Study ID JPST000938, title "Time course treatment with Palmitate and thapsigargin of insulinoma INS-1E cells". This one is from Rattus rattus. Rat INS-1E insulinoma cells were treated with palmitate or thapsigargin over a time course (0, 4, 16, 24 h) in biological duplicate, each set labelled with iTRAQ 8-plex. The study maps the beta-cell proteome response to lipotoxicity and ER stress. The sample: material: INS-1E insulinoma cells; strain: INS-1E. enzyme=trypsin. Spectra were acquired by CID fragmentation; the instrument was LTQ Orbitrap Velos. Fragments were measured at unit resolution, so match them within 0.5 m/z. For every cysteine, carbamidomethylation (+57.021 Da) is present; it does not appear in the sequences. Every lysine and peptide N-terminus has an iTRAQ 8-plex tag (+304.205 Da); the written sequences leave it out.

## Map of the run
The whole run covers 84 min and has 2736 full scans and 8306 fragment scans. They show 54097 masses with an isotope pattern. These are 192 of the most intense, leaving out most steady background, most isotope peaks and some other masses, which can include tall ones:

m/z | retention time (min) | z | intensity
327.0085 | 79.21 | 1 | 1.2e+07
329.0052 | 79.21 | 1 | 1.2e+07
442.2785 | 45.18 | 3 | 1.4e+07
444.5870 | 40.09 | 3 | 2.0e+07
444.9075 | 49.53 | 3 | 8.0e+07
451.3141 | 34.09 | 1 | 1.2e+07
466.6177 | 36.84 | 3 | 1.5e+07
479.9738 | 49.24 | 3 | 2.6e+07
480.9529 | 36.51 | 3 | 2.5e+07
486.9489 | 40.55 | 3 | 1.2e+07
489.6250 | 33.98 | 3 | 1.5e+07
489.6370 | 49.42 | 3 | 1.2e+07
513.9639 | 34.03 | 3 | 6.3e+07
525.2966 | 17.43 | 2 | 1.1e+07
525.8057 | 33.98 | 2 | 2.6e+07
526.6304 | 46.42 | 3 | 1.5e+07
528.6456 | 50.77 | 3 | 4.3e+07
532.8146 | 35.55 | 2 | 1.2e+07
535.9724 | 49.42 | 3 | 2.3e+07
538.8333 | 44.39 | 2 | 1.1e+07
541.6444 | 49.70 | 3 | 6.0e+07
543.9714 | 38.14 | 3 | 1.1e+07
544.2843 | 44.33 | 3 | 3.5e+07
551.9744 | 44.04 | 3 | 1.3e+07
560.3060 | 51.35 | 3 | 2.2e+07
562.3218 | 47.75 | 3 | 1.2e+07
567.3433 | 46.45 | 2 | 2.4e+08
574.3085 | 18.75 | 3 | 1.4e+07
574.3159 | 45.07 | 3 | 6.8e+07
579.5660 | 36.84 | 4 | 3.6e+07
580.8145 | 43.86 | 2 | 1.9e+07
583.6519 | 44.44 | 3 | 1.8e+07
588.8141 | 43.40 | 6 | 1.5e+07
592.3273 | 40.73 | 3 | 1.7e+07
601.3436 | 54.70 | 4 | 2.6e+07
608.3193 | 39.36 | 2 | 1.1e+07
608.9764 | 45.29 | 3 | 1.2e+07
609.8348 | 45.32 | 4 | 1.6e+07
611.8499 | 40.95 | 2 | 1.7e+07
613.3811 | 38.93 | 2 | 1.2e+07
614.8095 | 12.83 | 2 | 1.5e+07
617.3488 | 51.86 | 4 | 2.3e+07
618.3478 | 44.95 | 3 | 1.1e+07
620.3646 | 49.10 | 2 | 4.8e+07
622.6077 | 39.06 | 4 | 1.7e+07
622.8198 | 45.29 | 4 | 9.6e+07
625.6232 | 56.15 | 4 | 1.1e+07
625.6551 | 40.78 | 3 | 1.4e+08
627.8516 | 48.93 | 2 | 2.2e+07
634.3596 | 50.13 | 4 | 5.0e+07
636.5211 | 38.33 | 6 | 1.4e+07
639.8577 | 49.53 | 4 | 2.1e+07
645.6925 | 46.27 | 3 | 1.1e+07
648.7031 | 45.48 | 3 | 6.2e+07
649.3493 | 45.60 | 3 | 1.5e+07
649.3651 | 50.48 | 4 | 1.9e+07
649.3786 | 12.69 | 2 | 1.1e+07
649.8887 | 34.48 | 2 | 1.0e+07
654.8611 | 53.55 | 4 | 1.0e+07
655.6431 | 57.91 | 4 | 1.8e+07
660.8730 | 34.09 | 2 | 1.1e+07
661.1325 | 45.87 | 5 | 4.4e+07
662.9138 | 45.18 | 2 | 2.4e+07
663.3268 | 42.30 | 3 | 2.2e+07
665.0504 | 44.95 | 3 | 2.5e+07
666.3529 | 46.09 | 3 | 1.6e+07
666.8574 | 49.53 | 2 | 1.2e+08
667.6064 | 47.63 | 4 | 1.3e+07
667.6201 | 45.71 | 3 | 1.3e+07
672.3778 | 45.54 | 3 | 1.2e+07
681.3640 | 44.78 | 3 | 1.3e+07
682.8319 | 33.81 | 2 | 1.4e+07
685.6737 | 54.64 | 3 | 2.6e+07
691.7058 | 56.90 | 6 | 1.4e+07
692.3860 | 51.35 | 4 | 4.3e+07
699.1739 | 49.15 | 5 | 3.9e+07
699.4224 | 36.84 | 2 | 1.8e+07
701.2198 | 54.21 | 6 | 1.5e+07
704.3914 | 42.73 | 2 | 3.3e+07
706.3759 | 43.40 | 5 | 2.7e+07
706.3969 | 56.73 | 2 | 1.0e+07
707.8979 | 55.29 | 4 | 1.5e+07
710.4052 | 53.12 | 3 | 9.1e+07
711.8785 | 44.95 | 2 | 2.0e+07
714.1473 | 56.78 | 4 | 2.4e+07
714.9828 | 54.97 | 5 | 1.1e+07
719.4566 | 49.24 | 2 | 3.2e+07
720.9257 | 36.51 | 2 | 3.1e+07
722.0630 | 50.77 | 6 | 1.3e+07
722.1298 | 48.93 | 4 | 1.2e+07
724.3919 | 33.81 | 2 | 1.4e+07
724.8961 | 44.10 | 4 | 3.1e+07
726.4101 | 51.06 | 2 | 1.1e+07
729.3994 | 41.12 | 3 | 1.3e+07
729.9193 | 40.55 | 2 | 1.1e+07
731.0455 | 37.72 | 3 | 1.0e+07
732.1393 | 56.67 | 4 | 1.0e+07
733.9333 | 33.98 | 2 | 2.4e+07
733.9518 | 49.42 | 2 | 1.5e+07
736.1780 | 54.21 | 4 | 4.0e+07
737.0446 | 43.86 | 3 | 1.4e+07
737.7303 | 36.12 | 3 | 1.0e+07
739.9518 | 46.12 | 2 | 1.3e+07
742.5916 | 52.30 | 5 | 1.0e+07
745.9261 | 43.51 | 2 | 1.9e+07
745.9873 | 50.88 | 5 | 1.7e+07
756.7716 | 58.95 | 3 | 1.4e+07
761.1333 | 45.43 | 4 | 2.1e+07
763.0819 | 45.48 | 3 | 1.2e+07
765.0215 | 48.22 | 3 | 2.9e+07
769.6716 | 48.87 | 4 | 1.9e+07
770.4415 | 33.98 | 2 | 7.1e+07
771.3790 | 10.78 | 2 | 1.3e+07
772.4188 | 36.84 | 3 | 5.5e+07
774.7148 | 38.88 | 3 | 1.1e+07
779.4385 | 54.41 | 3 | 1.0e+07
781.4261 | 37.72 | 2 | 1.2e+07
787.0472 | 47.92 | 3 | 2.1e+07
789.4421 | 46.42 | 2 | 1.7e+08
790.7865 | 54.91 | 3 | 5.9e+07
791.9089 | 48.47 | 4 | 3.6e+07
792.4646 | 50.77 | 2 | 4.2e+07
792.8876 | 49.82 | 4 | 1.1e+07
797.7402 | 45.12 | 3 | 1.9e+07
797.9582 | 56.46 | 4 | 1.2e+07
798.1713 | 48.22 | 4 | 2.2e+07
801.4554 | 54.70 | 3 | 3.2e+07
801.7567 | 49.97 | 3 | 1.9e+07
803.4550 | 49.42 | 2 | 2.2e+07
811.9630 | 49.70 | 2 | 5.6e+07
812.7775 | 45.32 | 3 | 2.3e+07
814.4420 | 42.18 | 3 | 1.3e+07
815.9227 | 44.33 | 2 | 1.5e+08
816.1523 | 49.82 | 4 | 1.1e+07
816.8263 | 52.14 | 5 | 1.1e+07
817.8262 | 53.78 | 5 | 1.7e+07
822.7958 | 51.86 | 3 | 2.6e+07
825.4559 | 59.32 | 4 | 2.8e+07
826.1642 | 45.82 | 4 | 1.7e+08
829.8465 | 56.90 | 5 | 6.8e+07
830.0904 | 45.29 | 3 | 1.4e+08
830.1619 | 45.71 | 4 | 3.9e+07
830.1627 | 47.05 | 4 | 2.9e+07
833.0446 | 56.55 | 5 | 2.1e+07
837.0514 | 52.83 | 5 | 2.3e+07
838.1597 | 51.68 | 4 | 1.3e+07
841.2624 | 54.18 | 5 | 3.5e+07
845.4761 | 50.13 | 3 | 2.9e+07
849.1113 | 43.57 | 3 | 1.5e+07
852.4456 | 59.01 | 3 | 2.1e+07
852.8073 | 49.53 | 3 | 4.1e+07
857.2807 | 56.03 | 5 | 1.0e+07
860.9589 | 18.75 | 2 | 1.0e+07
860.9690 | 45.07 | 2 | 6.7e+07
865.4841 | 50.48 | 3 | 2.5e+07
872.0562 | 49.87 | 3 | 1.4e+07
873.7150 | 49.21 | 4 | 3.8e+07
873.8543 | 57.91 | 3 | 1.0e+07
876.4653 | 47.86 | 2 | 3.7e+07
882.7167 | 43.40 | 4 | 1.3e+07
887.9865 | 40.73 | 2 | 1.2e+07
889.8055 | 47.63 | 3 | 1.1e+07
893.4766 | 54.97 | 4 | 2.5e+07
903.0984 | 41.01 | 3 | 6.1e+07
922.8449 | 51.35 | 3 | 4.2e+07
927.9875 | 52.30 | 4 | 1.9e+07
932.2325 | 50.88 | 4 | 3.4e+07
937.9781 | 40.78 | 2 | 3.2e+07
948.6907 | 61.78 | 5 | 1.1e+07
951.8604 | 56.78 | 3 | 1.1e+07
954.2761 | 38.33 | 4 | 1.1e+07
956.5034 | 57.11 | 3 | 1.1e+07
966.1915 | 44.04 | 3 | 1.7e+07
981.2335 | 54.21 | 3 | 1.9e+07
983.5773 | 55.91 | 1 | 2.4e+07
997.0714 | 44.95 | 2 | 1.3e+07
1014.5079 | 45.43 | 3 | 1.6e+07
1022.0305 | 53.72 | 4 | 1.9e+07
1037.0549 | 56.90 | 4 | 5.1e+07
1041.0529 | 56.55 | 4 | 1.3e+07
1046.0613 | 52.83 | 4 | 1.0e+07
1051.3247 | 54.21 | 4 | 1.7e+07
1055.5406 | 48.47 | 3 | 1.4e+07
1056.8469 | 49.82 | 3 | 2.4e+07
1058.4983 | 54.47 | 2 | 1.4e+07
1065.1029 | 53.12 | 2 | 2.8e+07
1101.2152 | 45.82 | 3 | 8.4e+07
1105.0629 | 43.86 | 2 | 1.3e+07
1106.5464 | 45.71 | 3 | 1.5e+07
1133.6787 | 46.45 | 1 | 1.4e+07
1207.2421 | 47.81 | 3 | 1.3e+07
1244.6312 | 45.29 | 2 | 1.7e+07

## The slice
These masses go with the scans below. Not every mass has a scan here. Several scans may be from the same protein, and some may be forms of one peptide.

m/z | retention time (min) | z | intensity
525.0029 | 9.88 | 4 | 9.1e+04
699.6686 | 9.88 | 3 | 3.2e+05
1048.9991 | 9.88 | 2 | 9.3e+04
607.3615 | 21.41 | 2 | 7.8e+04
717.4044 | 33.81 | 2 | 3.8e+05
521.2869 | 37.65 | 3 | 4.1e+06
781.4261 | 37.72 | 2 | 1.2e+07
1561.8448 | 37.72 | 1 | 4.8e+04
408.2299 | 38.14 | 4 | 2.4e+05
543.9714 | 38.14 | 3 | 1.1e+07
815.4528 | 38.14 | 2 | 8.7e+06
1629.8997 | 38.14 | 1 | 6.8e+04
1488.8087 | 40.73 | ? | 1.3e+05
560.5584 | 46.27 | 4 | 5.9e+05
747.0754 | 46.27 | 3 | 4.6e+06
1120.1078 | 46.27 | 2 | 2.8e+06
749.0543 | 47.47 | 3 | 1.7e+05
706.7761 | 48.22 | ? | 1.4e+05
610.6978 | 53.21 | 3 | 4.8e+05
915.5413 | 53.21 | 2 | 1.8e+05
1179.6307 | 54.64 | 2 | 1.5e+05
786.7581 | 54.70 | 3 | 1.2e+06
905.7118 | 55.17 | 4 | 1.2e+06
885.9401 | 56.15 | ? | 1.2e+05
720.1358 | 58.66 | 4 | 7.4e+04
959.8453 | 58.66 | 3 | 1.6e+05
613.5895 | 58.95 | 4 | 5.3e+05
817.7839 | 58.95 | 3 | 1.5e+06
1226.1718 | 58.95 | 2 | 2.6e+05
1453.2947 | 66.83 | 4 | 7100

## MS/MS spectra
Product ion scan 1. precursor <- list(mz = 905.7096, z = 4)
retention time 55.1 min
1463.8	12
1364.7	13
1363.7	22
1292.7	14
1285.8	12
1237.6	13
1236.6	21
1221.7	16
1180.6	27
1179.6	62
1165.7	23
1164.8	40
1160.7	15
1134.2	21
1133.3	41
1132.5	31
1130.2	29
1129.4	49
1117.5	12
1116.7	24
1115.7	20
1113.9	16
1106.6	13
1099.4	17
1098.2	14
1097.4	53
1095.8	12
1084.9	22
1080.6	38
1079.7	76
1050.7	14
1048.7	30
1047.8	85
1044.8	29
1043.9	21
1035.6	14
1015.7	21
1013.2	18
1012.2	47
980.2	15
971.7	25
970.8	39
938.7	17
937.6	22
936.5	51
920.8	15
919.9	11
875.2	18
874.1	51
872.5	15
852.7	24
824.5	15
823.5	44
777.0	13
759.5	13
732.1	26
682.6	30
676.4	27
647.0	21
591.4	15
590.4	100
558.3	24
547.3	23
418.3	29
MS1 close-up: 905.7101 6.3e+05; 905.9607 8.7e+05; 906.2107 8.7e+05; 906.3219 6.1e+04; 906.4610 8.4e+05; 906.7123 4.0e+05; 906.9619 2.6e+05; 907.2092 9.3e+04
Fragment annotation:
- b1, 418.3
- b2, 547.3
- y8²⁺, 558.3
- b7²⁺, 590.4
- b3, 676.4
- y17³⁺, 777.0
- b4, 823.5
- b4 M+1, 824.5
- b5, 936.5
- b5 M+1, 937.6
- y14²⁺, 1043.9
- b6, 1050.7
- y15²⁺, 1079.7
- y16²⁺, 1129.4
- y17²⁺, 1164.8
- b7, 1179.6
- b7 M+1, 1180.6
- y19²⁺, 1285.8
- b8, 1292.7
- b9, 1363.7
- b9 M+1, 1364.7
- y22-H2O²⁺, 1463.8
Best match: LEEM[+15.9949]INELAVAMTAVKHEQEYM[+31.9898]EVR
Confidence in the match: 0.70
Other contenders: LEEM[+15.9949]INELAVAM[+31.9898]TAVKHEQEYMEVR [0.10]

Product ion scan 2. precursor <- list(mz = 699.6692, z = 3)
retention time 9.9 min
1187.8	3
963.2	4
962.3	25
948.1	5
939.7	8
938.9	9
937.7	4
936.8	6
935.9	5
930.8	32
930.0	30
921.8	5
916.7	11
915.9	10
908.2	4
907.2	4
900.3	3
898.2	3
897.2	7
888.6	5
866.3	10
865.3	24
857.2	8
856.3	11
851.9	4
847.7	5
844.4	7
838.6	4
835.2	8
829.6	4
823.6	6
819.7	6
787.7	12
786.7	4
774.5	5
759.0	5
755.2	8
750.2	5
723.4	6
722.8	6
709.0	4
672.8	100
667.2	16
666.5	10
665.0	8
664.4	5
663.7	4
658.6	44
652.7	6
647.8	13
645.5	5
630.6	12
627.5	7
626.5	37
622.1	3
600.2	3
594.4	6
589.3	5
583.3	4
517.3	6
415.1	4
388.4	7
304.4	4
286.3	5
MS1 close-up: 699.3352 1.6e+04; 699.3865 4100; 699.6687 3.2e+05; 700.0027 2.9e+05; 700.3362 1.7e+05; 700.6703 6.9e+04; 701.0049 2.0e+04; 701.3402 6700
Fragment annotation:
- y2, 304.4
- y4, 589.3
- b7²⁺, 626.5
- y9²⁺, 630.6
- y11²⁺, 759.0
- y12²⁺, 823.6
- b4, 838.6
- b12²⁺, 962.3
Best match: M[+15.9949]EQERQEQEERER
Confidence in the match: 0.99

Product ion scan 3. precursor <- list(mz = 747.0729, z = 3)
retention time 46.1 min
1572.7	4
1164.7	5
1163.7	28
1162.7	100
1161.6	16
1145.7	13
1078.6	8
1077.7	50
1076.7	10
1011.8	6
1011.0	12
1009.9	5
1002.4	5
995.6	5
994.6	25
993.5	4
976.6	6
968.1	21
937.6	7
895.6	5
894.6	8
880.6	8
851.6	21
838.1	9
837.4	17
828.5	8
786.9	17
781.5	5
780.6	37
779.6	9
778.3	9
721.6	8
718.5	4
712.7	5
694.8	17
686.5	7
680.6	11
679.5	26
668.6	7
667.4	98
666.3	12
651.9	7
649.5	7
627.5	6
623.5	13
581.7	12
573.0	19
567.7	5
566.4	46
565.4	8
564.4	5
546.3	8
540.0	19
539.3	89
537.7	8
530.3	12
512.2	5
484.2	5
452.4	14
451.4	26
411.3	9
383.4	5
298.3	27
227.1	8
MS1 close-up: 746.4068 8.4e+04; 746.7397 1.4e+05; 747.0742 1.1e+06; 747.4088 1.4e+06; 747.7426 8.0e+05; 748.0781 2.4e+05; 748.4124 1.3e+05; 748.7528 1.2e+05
Fragment annotation:
- y1, 451.4
- y7²⁺, 539.3
- b8²⁺, 546.3
- y2 or b2, 566.4
- b9-H2O²⁺, 573.0
- b9²⁺, 581.7
- y9²⁺, 623.5
- y3-H2O, 649.5
- y10²⁺, 651.9
- y3, 667.4
- y3 M+1, 668.6
- b3, 679.5
- b11²⁺, 694.8
- b12-H2O²⁺, 721.6
- y4, 780.6
- y4 M+1, 781.5
- b13²⁺, 786.9
- b14-H2O²⁺ or y14-H2O²⁺, 828.5
- b14²⁺ or y14²⁺, 837.4
- y5, 851.6
- b5, 880.6
- y15²⁺, 894.6
- b6, 937.6
- b7-H2O, 976.6
- b7, 994.6
- b7 M+1, 995.6
- y7, 1077.7
- y7 M+1, 1078.6
- b9, 1162.7
- b9 M+1, 1163.7
Best match: FNISNGGPAPEAITDK
Confidence in the match: 0.99

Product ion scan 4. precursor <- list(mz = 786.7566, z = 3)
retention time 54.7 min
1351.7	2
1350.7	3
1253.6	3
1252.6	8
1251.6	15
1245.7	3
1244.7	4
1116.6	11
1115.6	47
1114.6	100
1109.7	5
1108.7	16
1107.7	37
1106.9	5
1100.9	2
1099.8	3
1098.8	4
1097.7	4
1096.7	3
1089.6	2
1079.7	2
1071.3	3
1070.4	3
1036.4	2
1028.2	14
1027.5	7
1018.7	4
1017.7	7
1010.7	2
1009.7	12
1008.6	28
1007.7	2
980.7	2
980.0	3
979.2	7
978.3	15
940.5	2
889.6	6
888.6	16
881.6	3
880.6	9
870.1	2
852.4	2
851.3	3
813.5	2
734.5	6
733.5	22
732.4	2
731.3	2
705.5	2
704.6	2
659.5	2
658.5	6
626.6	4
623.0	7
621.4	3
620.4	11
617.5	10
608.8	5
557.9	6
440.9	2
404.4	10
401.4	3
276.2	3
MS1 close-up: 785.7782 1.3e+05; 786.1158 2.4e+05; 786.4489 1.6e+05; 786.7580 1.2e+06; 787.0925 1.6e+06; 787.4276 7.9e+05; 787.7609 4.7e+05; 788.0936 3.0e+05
Fragment annotation:
- y3, 401.4
- b1, 404.4
- y9²⁺, 557.9
- y10-H2O²⁺ or y15-H2O³⁺, 617.5
- b3, 620.4
- b3 M+1, 621.4
- b8²⁺, 623.0
- y10²⁺, 626.6
- y5, 658.5
- y5 M+1, 659.5
- b4, 733.5
- b4 M+1, 734.5
- y13²⁺, 813.5
- b5, 880.6
- b5 M+1, 881.6
- y7, 888.6
- y7 M+1, 889.6
- y16²⁺, 978.3
- b6, 1008.6
- b6 M+1, 1009.7
- y8, 1017.7
- y8 M+1, 1018.7
- a7, 1079.7
- b7, 1107.7
- b7 M+1, 1108.7
- y9, 1114.6
- y9 M+1, 1115.6
- b8, 1244.7
- b8 M+1, 1245.7
- y10, 1251.6
- y10 M+1, 1252.6
- y11, 1350.7
- y11 M+1, 1351.7
Best match: VSEIFQVHPETEQEILR
Confidence in the match: 0.99

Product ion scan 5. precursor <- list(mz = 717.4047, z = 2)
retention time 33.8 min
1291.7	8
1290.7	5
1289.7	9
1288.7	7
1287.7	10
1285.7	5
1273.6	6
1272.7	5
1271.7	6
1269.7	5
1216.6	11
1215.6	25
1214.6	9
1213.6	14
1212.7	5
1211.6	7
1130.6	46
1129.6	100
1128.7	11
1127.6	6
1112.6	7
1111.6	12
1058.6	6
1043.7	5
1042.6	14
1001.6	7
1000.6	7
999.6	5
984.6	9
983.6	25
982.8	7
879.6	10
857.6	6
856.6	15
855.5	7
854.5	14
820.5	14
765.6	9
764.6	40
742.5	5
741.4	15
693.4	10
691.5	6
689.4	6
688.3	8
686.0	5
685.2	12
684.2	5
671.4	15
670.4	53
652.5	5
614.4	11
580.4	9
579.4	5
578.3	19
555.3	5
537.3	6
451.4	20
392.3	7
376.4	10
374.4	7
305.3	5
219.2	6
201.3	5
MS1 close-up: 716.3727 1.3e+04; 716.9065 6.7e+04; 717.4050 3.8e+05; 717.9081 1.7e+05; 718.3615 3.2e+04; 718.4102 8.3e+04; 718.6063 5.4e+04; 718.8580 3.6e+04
Fragment annotation:
- b1, 376.4
- y1, 451.4
- b3, 578.3
- b3 M+1, 579.4
- y2, 614.4
- b4, 691.5
- b5, 820.5
- y4, 856.6
- y4 M+1, 857.6
- b6, 983.6
- b6 M+1, 984.6
- y6, 1058.6
Best match: ASDLEYK
Confidence in the match: 0.80
Other contenders: SYWNGAK [0.10]

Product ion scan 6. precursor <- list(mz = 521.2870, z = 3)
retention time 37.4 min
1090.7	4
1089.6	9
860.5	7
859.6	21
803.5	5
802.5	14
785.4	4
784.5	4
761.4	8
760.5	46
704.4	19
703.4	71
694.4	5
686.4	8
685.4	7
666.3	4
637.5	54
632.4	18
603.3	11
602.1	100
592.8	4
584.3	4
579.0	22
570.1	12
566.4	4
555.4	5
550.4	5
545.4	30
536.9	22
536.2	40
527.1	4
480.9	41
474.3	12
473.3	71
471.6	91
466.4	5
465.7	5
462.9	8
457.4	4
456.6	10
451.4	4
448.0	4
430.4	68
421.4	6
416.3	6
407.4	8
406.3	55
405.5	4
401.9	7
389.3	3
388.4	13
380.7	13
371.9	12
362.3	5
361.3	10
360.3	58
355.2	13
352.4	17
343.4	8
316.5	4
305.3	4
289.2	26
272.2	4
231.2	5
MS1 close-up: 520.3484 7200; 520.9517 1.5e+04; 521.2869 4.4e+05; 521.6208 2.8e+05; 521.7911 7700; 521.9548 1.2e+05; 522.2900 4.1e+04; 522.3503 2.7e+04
Fragment annotation:
- y2-NH3, 272.2
- y2, 289.2
- y6²⁺, 352.4
- y3, 360.3
- y3 M+1, 361.3
- b4²⁺, 380.7
- y7²⁺, 401.9
- b1, 406.3
- b1 M+1, 407.4
- b5-H2O²⁺, 421.4
- b5²⁺, 430.4
- y8²⁺, 465.7
- y4, 473.3
- y4 M+1, 474.3
- b6²⁺, 480.9
- b7²⁺, 545.4
- y10²⁺, 579.0
- b8-H2O²⁺, 592.8
- b8²⁺, 602.1
- b3, 632.4
- b9²⁺, 637.5
- b10²⁺, 694.4
- y6, 703.4
- y6 M+1, 704.4
- b4, 760.5
- b4 M+1, 761.4
- y7-H2O, 784.5
- y7, 802.5
- y7 M+1, 803.5
- b5, 859.6
- b5 M+1, 860.5
- b7, 1089.6
- b7 M+1, 1090.7
Best match: TPEQVTEIANR
Confidence in the match: 0.99

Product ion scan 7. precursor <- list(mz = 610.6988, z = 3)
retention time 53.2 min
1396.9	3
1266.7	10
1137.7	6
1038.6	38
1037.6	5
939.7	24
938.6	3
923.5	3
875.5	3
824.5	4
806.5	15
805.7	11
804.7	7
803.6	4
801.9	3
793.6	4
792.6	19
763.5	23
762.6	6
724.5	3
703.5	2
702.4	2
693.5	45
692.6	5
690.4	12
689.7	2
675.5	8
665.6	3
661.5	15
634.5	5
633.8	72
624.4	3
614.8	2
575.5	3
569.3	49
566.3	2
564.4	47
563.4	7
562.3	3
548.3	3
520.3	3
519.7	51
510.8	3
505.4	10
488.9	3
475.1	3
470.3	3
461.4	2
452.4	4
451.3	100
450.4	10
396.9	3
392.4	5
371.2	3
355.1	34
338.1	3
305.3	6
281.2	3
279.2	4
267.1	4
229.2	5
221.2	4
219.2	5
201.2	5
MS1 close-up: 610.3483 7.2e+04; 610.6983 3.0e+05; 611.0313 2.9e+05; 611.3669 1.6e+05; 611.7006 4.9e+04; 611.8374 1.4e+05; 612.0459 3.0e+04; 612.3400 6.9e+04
Fragment annotation:
- b1, 392.4
- y4²⁺, 396.9
- y1, 451.3
- y1 M+1, 452.4
- b6-H2O²⁺, 461.4
- b6²⁺, 470.3
- b2, 505.4
- b7-H2O²⁺, 510.8
- b7²⁺, 519.7
- b3, 562.3
- y2, 564.4
- b8²⁺, 569.3
- b9²⁺, 633.8
- b4, 661.5
- y3-H2O, 675.5
- b10²⁺, 690.4
- y3, 693.5
- y4, 792.6
- y4 M+1, 793.6
- b5-H2O, 806.5
- b5, 824.5
- b6, 939.7
- b7, 1038.6
- b8, 1137.7
- b9, 1266.7
Best match: SIGVYDVVELK
Confidence in the match: 0.99

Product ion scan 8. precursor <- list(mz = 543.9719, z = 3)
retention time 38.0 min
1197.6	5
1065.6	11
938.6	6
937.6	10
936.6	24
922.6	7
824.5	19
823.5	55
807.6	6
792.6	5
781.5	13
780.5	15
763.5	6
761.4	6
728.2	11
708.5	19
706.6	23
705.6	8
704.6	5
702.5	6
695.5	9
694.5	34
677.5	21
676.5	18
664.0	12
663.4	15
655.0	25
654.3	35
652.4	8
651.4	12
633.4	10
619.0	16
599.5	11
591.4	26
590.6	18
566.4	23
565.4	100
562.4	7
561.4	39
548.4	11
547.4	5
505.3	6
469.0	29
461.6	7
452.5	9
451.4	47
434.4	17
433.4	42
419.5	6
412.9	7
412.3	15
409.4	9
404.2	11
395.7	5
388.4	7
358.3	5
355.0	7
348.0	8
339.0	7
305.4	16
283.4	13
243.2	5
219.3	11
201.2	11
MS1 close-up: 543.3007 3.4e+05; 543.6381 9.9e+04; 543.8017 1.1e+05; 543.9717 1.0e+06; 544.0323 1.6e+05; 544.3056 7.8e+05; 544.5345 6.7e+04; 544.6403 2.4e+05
Fragment annotation:
- y2²⁺, 283.4
- y3²⁺, 348.0
- y4²⁺, 404.2
- b4²⁺, 412.3
- b1 or y1-H2O, 433.4
- y1, 451.4
- y1 M+1, 452.5
- b5²⁺, 469.0
- y2-H2O, 547.4
- y2-NH3, 548.4
- b2, 561.4
- b2 M+1, 562.4
- y2, 565.4
- y2 M+1, 566.4
- b7²⁺ or y7-H2O²⁺, 590.6
- y7²⁺, 599.5
- y3-H2O, 676.5
- y3-NH3, 677.5
- y3, 694.5
- y3 M+1, 695.5
- b3, 708.5
- y4, 807.6
- b4, 823.5
- b4 M+1, 824.5
- y5, 922.6
- b5, 936.6
- b5 M+1, 937.6
- b6, 1065.6
- y7, 1197.6
Best match: QQFDLENK
Confidence in the match: 0.99

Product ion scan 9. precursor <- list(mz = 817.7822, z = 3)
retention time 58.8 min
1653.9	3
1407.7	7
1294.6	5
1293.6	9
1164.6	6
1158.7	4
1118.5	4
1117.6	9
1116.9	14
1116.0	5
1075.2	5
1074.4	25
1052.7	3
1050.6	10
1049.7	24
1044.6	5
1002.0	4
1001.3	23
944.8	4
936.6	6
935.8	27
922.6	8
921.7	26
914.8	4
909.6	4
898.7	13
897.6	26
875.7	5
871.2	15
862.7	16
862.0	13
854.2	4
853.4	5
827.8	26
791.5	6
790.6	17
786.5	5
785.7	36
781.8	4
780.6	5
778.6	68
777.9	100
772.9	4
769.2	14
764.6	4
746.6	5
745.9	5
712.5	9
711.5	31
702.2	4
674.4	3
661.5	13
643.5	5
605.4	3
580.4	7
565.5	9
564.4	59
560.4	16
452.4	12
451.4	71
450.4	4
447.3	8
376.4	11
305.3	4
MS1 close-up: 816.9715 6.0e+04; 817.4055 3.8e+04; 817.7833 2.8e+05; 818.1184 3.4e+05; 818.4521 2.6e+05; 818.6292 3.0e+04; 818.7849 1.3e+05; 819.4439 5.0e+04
Fragment annotation:
- b1, 376.4
- b2, 447.3
- y1, 451.4
- y1 M+1, 452.4
- b3, 560.4
- y2, 564.4
- y2 M+1, 565.5
- b4-H2O, 643.5
- b4, 661.5
- y3, 711.5
- y3 M+1, 712.5
- b11-H2O²⁺, 769.2
- b11²⁺, 777.9
- b5-H2O, 790.6
- b5-H2O M+1, 791.5
- b12²⁺, 827.8
- b13-H2O²⁺, 862.0
- b13²⁺, 871.2
- y5, 897.6
- y5 M+1, 898.7
- b6, 921.7
- b6 M+1, 922.6
- b14-H2O²⁺, 935.8
- b14²⁺, 944.8
- b15²⁺, 1001.3
- y6, 1044.6
- b7, 1049.7
- b7 M+1, 1050.6
- y7, 1158.7
- b8, 1164.6
- b9, 1293.6
- b9 M+1, 1294.6
- b10, 1407.7
- b12, 1653.9
Best match: AALTFLQDENM[+15.9949]VSFIK
Confidence in the match: 0.99

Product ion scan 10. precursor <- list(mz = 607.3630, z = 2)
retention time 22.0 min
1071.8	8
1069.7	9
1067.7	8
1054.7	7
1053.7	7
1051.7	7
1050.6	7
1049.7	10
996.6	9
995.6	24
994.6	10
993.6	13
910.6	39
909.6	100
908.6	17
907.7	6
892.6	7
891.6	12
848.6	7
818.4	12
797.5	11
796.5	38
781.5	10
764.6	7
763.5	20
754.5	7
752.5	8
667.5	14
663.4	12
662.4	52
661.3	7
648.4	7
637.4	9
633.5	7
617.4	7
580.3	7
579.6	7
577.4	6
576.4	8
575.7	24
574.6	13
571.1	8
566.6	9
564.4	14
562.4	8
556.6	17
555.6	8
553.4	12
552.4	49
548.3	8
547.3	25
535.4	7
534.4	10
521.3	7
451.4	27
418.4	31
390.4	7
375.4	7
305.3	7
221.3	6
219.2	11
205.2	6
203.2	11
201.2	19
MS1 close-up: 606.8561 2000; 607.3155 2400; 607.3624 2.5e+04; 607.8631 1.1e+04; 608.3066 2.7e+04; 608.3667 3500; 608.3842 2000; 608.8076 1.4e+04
Fragment annotation: none made
Best match: not identified

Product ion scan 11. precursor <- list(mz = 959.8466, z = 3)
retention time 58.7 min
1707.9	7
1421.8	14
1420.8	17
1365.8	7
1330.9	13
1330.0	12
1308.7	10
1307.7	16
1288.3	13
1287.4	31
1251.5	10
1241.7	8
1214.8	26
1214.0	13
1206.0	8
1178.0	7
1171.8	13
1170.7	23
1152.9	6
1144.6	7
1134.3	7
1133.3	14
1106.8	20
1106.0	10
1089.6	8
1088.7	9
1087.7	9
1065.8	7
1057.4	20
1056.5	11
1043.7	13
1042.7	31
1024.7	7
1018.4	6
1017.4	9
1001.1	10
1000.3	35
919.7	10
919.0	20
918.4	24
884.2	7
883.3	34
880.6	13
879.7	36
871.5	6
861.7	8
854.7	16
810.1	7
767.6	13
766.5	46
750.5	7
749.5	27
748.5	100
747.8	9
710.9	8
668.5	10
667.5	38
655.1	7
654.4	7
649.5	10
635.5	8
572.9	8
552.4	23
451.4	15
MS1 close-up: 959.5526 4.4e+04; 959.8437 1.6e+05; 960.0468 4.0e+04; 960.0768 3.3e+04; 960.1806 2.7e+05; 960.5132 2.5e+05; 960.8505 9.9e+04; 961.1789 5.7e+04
Fragment annotation:
- y1, 451.4
- y2, 552.4
- b8²⁺, 572.9
- b3, 635.5
- y3-H2O, 649.5
- b9²⁺, 654.4
- y3, 667.5
- y3 M+1, 668.5
- b10²⁺, 710.9
- b4, 748.5
- b4 M+1, 749.5
- y4, 766.5
- y4 M+1, 767.6
- b12-H2O²⁺, 810.1
- b13²⁺, 854.7
- y5-H2O, 861.7
- y5, 879.7
- y5 M+1, 880.6
- b14²⁺, 883.3
- b15²⁺, 918.4
- b16²⁺, 1000.3
- y16²⁺, 1017.4
- y6-H2O, 1024.7
- y6, 1042.7
- y6 M+1, 1043.7
- b17²⁺ or y17-H2O²⁺, 1056.5
- y17²⁺, 1065.8
- b7, 1087.7
- b18²⁺, 1106.0
- b8, 1144.6
- y8, 1170.7
- y8 M+1, 1171.8
- b20²⁺, 1214.0
- y9, 1241.7
- b9, 1307.7
- b9 M+1, 1308.7
- b10, 1420.8
- b10 M+1, 1421.8
- b13, 1707.9
Best match: GCLLPNQGYLSEAGAYLVDTK
Confidence in the match: 0.99

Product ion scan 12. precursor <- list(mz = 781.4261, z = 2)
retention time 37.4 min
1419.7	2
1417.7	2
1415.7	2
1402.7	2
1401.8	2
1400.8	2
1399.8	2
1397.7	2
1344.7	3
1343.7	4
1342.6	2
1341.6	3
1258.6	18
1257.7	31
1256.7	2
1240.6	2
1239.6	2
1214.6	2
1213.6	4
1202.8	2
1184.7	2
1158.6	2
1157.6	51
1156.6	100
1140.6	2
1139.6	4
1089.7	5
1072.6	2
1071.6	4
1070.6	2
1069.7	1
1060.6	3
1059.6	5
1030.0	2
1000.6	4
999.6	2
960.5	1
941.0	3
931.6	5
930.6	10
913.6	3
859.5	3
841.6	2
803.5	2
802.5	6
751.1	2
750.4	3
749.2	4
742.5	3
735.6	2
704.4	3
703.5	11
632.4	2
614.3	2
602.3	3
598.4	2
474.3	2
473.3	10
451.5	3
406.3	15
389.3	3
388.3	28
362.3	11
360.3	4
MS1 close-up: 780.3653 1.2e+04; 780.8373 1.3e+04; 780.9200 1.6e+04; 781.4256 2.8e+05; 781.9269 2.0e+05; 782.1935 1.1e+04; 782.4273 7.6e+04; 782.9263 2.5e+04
Same neutral mass as scan 6, at another charge and at about the same time. Shared peaks include that scan's b1, b3, b5, b7, y3, y4, y6 and y7.
Fragment annotation:
- y3, 360.3
- b1, 406.3
- y4, 473.3
- y4 M+1, 474.3
- y5, 602.3
- b3, 632.4
- y6, 703.5
- y6 M+1, 704.4
- b4-H2O, 742.5
- y7, 802.5
- y7 M+1, 803.5
- b5-H2O, 841.6
- b5, 859.5
- y8-NH3, 913.6
- y8, 930.6
- y8 M+1, 931.6
- y9, 1059.6
- y9 M+1, 1060.6
- b7-H2O, 1071.6
- b7, 1089.7
- y10-NH3, 1139.6
- y10-NH3 M+1, 1140.6
- y10, 1156.6
- y10 M+1, 1157.6
- b8-H2O, 1184.7
- b8, 1202.8
- b9-NH3, 1256.7
Best match: TPEQVTEIANR
Confidence in the match: 0.99

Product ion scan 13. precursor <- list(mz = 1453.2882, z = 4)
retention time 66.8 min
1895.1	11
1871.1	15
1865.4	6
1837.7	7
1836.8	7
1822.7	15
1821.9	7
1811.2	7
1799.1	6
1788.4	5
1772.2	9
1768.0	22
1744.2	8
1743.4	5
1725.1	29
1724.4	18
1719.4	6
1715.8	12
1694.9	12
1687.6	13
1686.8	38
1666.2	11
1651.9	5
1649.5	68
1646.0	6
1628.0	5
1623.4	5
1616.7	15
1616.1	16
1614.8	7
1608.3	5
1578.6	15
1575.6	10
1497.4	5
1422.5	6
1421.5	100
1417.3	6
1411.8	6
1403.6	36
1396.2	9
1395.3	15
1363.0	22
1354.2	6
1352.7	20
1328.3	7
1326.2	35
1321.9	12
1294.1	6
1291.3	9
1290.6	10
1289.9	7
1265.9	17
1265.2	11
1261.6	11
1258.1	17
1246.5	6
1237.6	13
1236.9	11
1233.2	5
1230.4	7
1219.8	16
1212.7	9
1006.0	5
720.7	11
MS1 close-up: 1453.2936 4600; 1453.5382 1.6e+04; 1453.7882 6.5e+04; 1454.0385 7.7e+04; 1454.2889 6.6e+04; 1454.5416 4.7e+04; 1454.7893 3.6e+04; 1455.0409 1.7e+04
Fragment annotation:
- y10, 1363.0
- y24²⁺, 1403.6
- b22²⁺, 1616.7
- b12-H2O, 1871.1
Best match: M[+15.9949]TAYGAFLHKGSFCRNYFNILDLLVVSVSLISFGIQSSAINVVK via the M+2 peak
Confidence in the match: 0.15
Other contenders: EQIPWTLIDFYDNQPCINLIESKLGILDLLDEECKMPK via the M+2 peak [0.10]

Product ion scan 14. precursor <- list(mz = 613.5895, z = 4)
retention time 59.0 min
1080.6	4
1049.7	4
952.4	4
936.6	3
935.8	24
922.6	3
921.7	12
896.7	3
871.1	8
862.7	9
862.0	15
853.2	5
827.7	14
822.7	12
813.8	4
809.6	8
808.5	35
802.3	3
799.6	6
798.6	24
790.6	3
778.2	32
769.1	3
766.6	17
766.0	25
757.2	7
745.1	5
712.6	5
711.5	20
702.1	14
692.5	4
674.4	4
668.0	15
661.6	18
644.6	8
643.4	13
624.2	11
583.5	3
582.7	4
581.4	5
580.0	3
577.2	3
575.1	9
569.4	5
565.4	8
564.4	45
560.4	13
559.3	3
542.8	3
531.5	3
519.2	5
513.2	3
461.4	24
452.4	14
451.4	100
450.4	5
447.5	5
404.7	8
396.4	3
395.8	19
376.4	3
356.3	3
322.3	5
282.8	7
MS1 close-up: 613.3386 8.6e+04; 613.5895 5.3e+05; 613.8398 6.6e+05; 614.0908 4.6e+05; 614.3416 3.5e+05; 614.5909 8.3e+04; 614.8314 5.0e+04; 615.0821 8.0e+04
Same neutral mass as scan 9, at another charge and at about the same time. Recurring here: that scan's b6, b7, b11²⁺, b12²⁺, b13²⁺, y1, y2 and y3.
Fragment annotation:
- y2²⁺, 282.8
- y3²⁺, 356.3
- b1, 376.4
- b2, 447.5
- y1, 451.4
- y1 M+1, 452.4
- b6²⁺, 461.4
- b3, 560.4
- y2, 564.4
- y2 M+1, 565.4
- b4-H2O, 643.4
- b4, 661.6
- y9²⁺, 702.1
- y3, 711.5
- y3 M+1, 712.6
- y10²⁺, 766.0
- b11²⁺, 778.2
- b5-H2O, 790.6
- y4, 798.6
- y4 M+1, 799.6
- b5, 808.5
- b5 M+1, 809.6
- y11²⁺, 822.7
- b12²⁺, 827.7
- b13-H2O²⁺, 862.0
- b13²⁺, 871.1
- b6, 921.7
- b6 M+1, 922.6
- b14-H2O²⁺, 935.8
- b7, 1049.7
Best match: AALTFLQDENM[+15.9949]VSFIK
Confidence in the match: 0.99

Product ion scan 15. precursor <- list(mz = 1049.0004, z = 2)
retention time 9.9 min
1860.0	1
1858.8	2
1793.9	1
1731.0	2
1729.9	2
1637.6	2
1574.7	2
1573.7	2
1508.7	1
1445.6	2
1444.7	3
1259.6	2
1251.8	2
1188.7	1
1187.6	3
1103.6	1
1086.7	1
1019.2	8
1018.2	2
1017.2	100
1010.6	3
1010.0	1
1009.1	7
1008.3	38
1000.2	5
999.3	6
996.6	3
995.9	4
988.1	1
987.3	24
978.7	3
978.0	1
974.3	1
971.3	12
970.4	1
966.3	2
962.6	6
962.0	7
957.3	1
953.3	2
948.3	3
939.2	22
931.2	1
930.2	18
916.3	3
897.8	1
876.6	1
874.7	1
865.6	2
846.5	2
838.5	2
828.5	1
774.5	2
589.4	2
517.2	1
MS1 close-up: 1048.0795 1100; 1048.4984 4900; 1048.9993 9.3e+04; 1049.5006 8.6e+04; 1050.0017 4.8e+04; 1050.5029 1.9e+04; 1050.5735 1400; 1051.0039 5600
Fragment annotation:
- b12²⁺, 962.0
- b10, 1637.6
Best match: M[+15.9949]EQERQEQEERER
Confidence in the match: 0.90

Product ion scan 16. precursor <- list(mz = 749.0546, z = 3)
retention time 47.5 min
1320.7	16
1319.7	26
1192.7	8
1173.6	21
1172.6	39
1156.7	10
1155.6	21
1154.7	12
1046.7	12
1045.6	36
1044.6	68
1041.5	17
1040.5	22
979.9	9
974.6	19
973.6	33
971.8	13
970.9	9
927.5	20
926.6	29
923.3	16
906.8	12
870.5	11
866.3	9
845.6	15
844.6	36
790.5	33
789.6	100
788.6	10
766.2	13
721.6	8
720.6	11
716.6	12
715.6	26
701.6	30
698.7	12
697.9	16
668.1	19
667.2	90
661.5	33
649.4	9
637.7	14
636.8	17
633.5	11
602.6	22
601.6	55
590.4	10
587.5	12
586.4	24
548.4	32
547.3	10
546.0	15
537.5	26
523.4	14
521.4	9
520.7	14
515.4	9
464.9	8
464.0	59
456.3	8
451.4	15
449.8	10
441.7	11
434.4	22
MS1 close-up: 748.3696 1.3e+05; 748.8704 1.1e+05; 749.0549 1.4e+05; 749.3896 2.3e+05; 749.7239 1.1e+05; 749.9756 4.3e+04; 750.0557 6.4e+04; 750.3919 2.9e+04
Fragment annotation:
- b1, 434.4
- b5²⁺, 464.0
- y4, 515.4
- b6²⁺, 537.5
- b2, 548.4
- y5, 586.4
- y5 M+1, 587.5
- b7²⁺, 601.6
- a3, 633.5
- b3, 661.5
- b9²⁺, 701.6
- y6, 715.6
- y6 M+1, 716.6
- b10²⁺, 766.2
- b4, 789.6
- b4 M+1, 790.5
- y7, 844.6
- y7 M+1, 845.6
- b12²⁺, 866.3
- y15²⁺, 906.8
- b13²⁺, 923.3
- b5, 926.6
- b5 M+1, 927.5
- y8, 973.6
- y8 M+1, 974.6
- b14²⁺, 979.9
- y9, 1044.6
- y9 M+1, 1045.6
- y10-NH3, 1155.6
- y10-NH3 M+1, 1156.7
- y10, 1172.6
- y10 M+1, 1173.6
- y11, 1319.7
- y11 M+1, 1320.7
Best match: ENIQHFQAEEEANLLR
Confidence in the match: 0.99

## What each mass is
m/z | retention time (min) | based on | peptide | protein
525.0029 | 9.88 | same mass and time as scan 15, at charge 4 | M[+15.9949]EQERQEQEERER | Dbn1
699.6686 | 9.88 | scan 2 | M[+15.9949]EQERQEQEERER | Dbn1
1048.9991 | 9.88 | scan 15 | M[+15.9949]EQERQEQEERER | Dbn1
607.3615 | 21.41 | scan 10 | unknown | -
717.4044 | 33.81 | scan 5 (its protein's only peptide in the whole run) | ASDLEYK (uncertain) | Utp6, if the peptide is right (rests on one peptide)
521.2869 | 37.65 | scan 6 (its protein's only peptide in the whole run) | TPEQVTEIANR | Timm50 (rests on one peptide)
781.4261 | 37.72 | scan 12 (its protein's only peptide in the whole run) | TPEQVTEIANR | Timm50 (rests on one peptide)
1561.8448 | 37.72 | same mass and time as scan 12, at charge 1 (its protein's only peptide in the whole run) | TPEQVTEIANR | Timm50 (rests on one peptide)
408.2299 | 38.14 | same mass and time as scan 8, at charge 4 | QQFDLENK | Pgm1
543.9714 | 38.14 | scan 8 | QQFDLENK | Pgm1
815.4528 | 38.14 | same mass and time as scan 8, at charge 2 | QQFDLENK | Pgm1
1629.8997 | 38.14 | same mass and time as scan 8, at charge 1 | QQFDLENK | Pgm1
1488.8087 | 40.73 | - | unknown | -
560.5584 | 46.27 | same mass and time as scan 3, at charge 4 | FNISNGGPAPEAITDK | Pgm1
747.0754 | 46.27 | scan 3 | FNISNGGPAPEAITDK | Pgm1
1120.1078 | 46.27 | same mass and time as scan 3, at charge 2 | FNISNGGPAPEAITDK | Pgm1
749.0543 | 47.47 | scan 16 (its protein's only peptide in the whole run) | ENIQHFQAEEEANLLR | Taok1 (rests on one peptide)
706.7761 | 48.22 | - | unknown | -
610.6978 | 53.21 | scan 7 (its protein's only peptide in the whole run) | SIGVYDVVELK | Cpsf7 (rests on one peptide)
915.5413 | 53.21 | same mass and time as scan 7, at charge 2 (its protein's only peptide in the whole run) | SIGVYDVVELK | Cpsf7 (rests on one peptide)
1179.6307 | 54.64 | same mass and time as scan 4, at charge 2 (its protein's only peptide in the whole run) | VSEIFQVHPETEQEILR | Evpl (rests on one peptide)
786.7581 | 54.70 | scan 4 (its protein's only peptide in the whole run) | VSEIFQVHPETEQEILR | Evpl (rests on one peptide)
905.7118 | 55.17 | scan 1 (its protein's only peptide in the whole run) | LEEM[+15.9949]INELAVAMTAVKHEQEYM[+31.9898]EVR (site uncertain) | Tmed2 (rests on one peptide)
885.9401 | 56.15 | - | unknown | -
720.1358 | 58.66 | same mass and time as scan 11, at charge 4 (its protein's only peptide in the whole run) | GCLLPNQGYLSEAGAYLVDTK | Pi4k2b (rests on one peptide)
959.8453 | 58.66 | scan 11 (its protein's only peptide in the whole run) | GCLLPNQGYLSEAGAYLVDTK | Pi4k2b (rests on one peptide)
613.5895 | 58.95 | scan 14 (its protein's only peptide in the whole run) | AALTFLQDENM[+15.9949]VSFIK | Ttc39a (rests on one peptide)
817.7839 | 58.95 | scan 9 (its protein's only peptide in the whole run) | AALTFLQDENM[+15.9949]VSFIK | Ttc39a (rests on one peptide)
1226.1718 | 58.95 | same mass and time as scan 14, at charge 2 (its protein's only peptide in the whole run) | AALTFLQDENM[+15.9949]VSFIK | Ttc39a (rests on one peptide)
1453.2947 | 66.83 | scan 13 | M[+15.9949]TAYGAFLHKGSFCRNYFNILDLLVVSVSLISFGIQSSAINVVK via the M+2 peak (only a guess) | -

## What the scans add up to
- Scans 3 and 8: 2 peptides of Phosphoglucomutase-1 (Pgm1, P38652, Rattus norvegicus). These scans cover residues 131-146 and 173-180 of its 562 residues.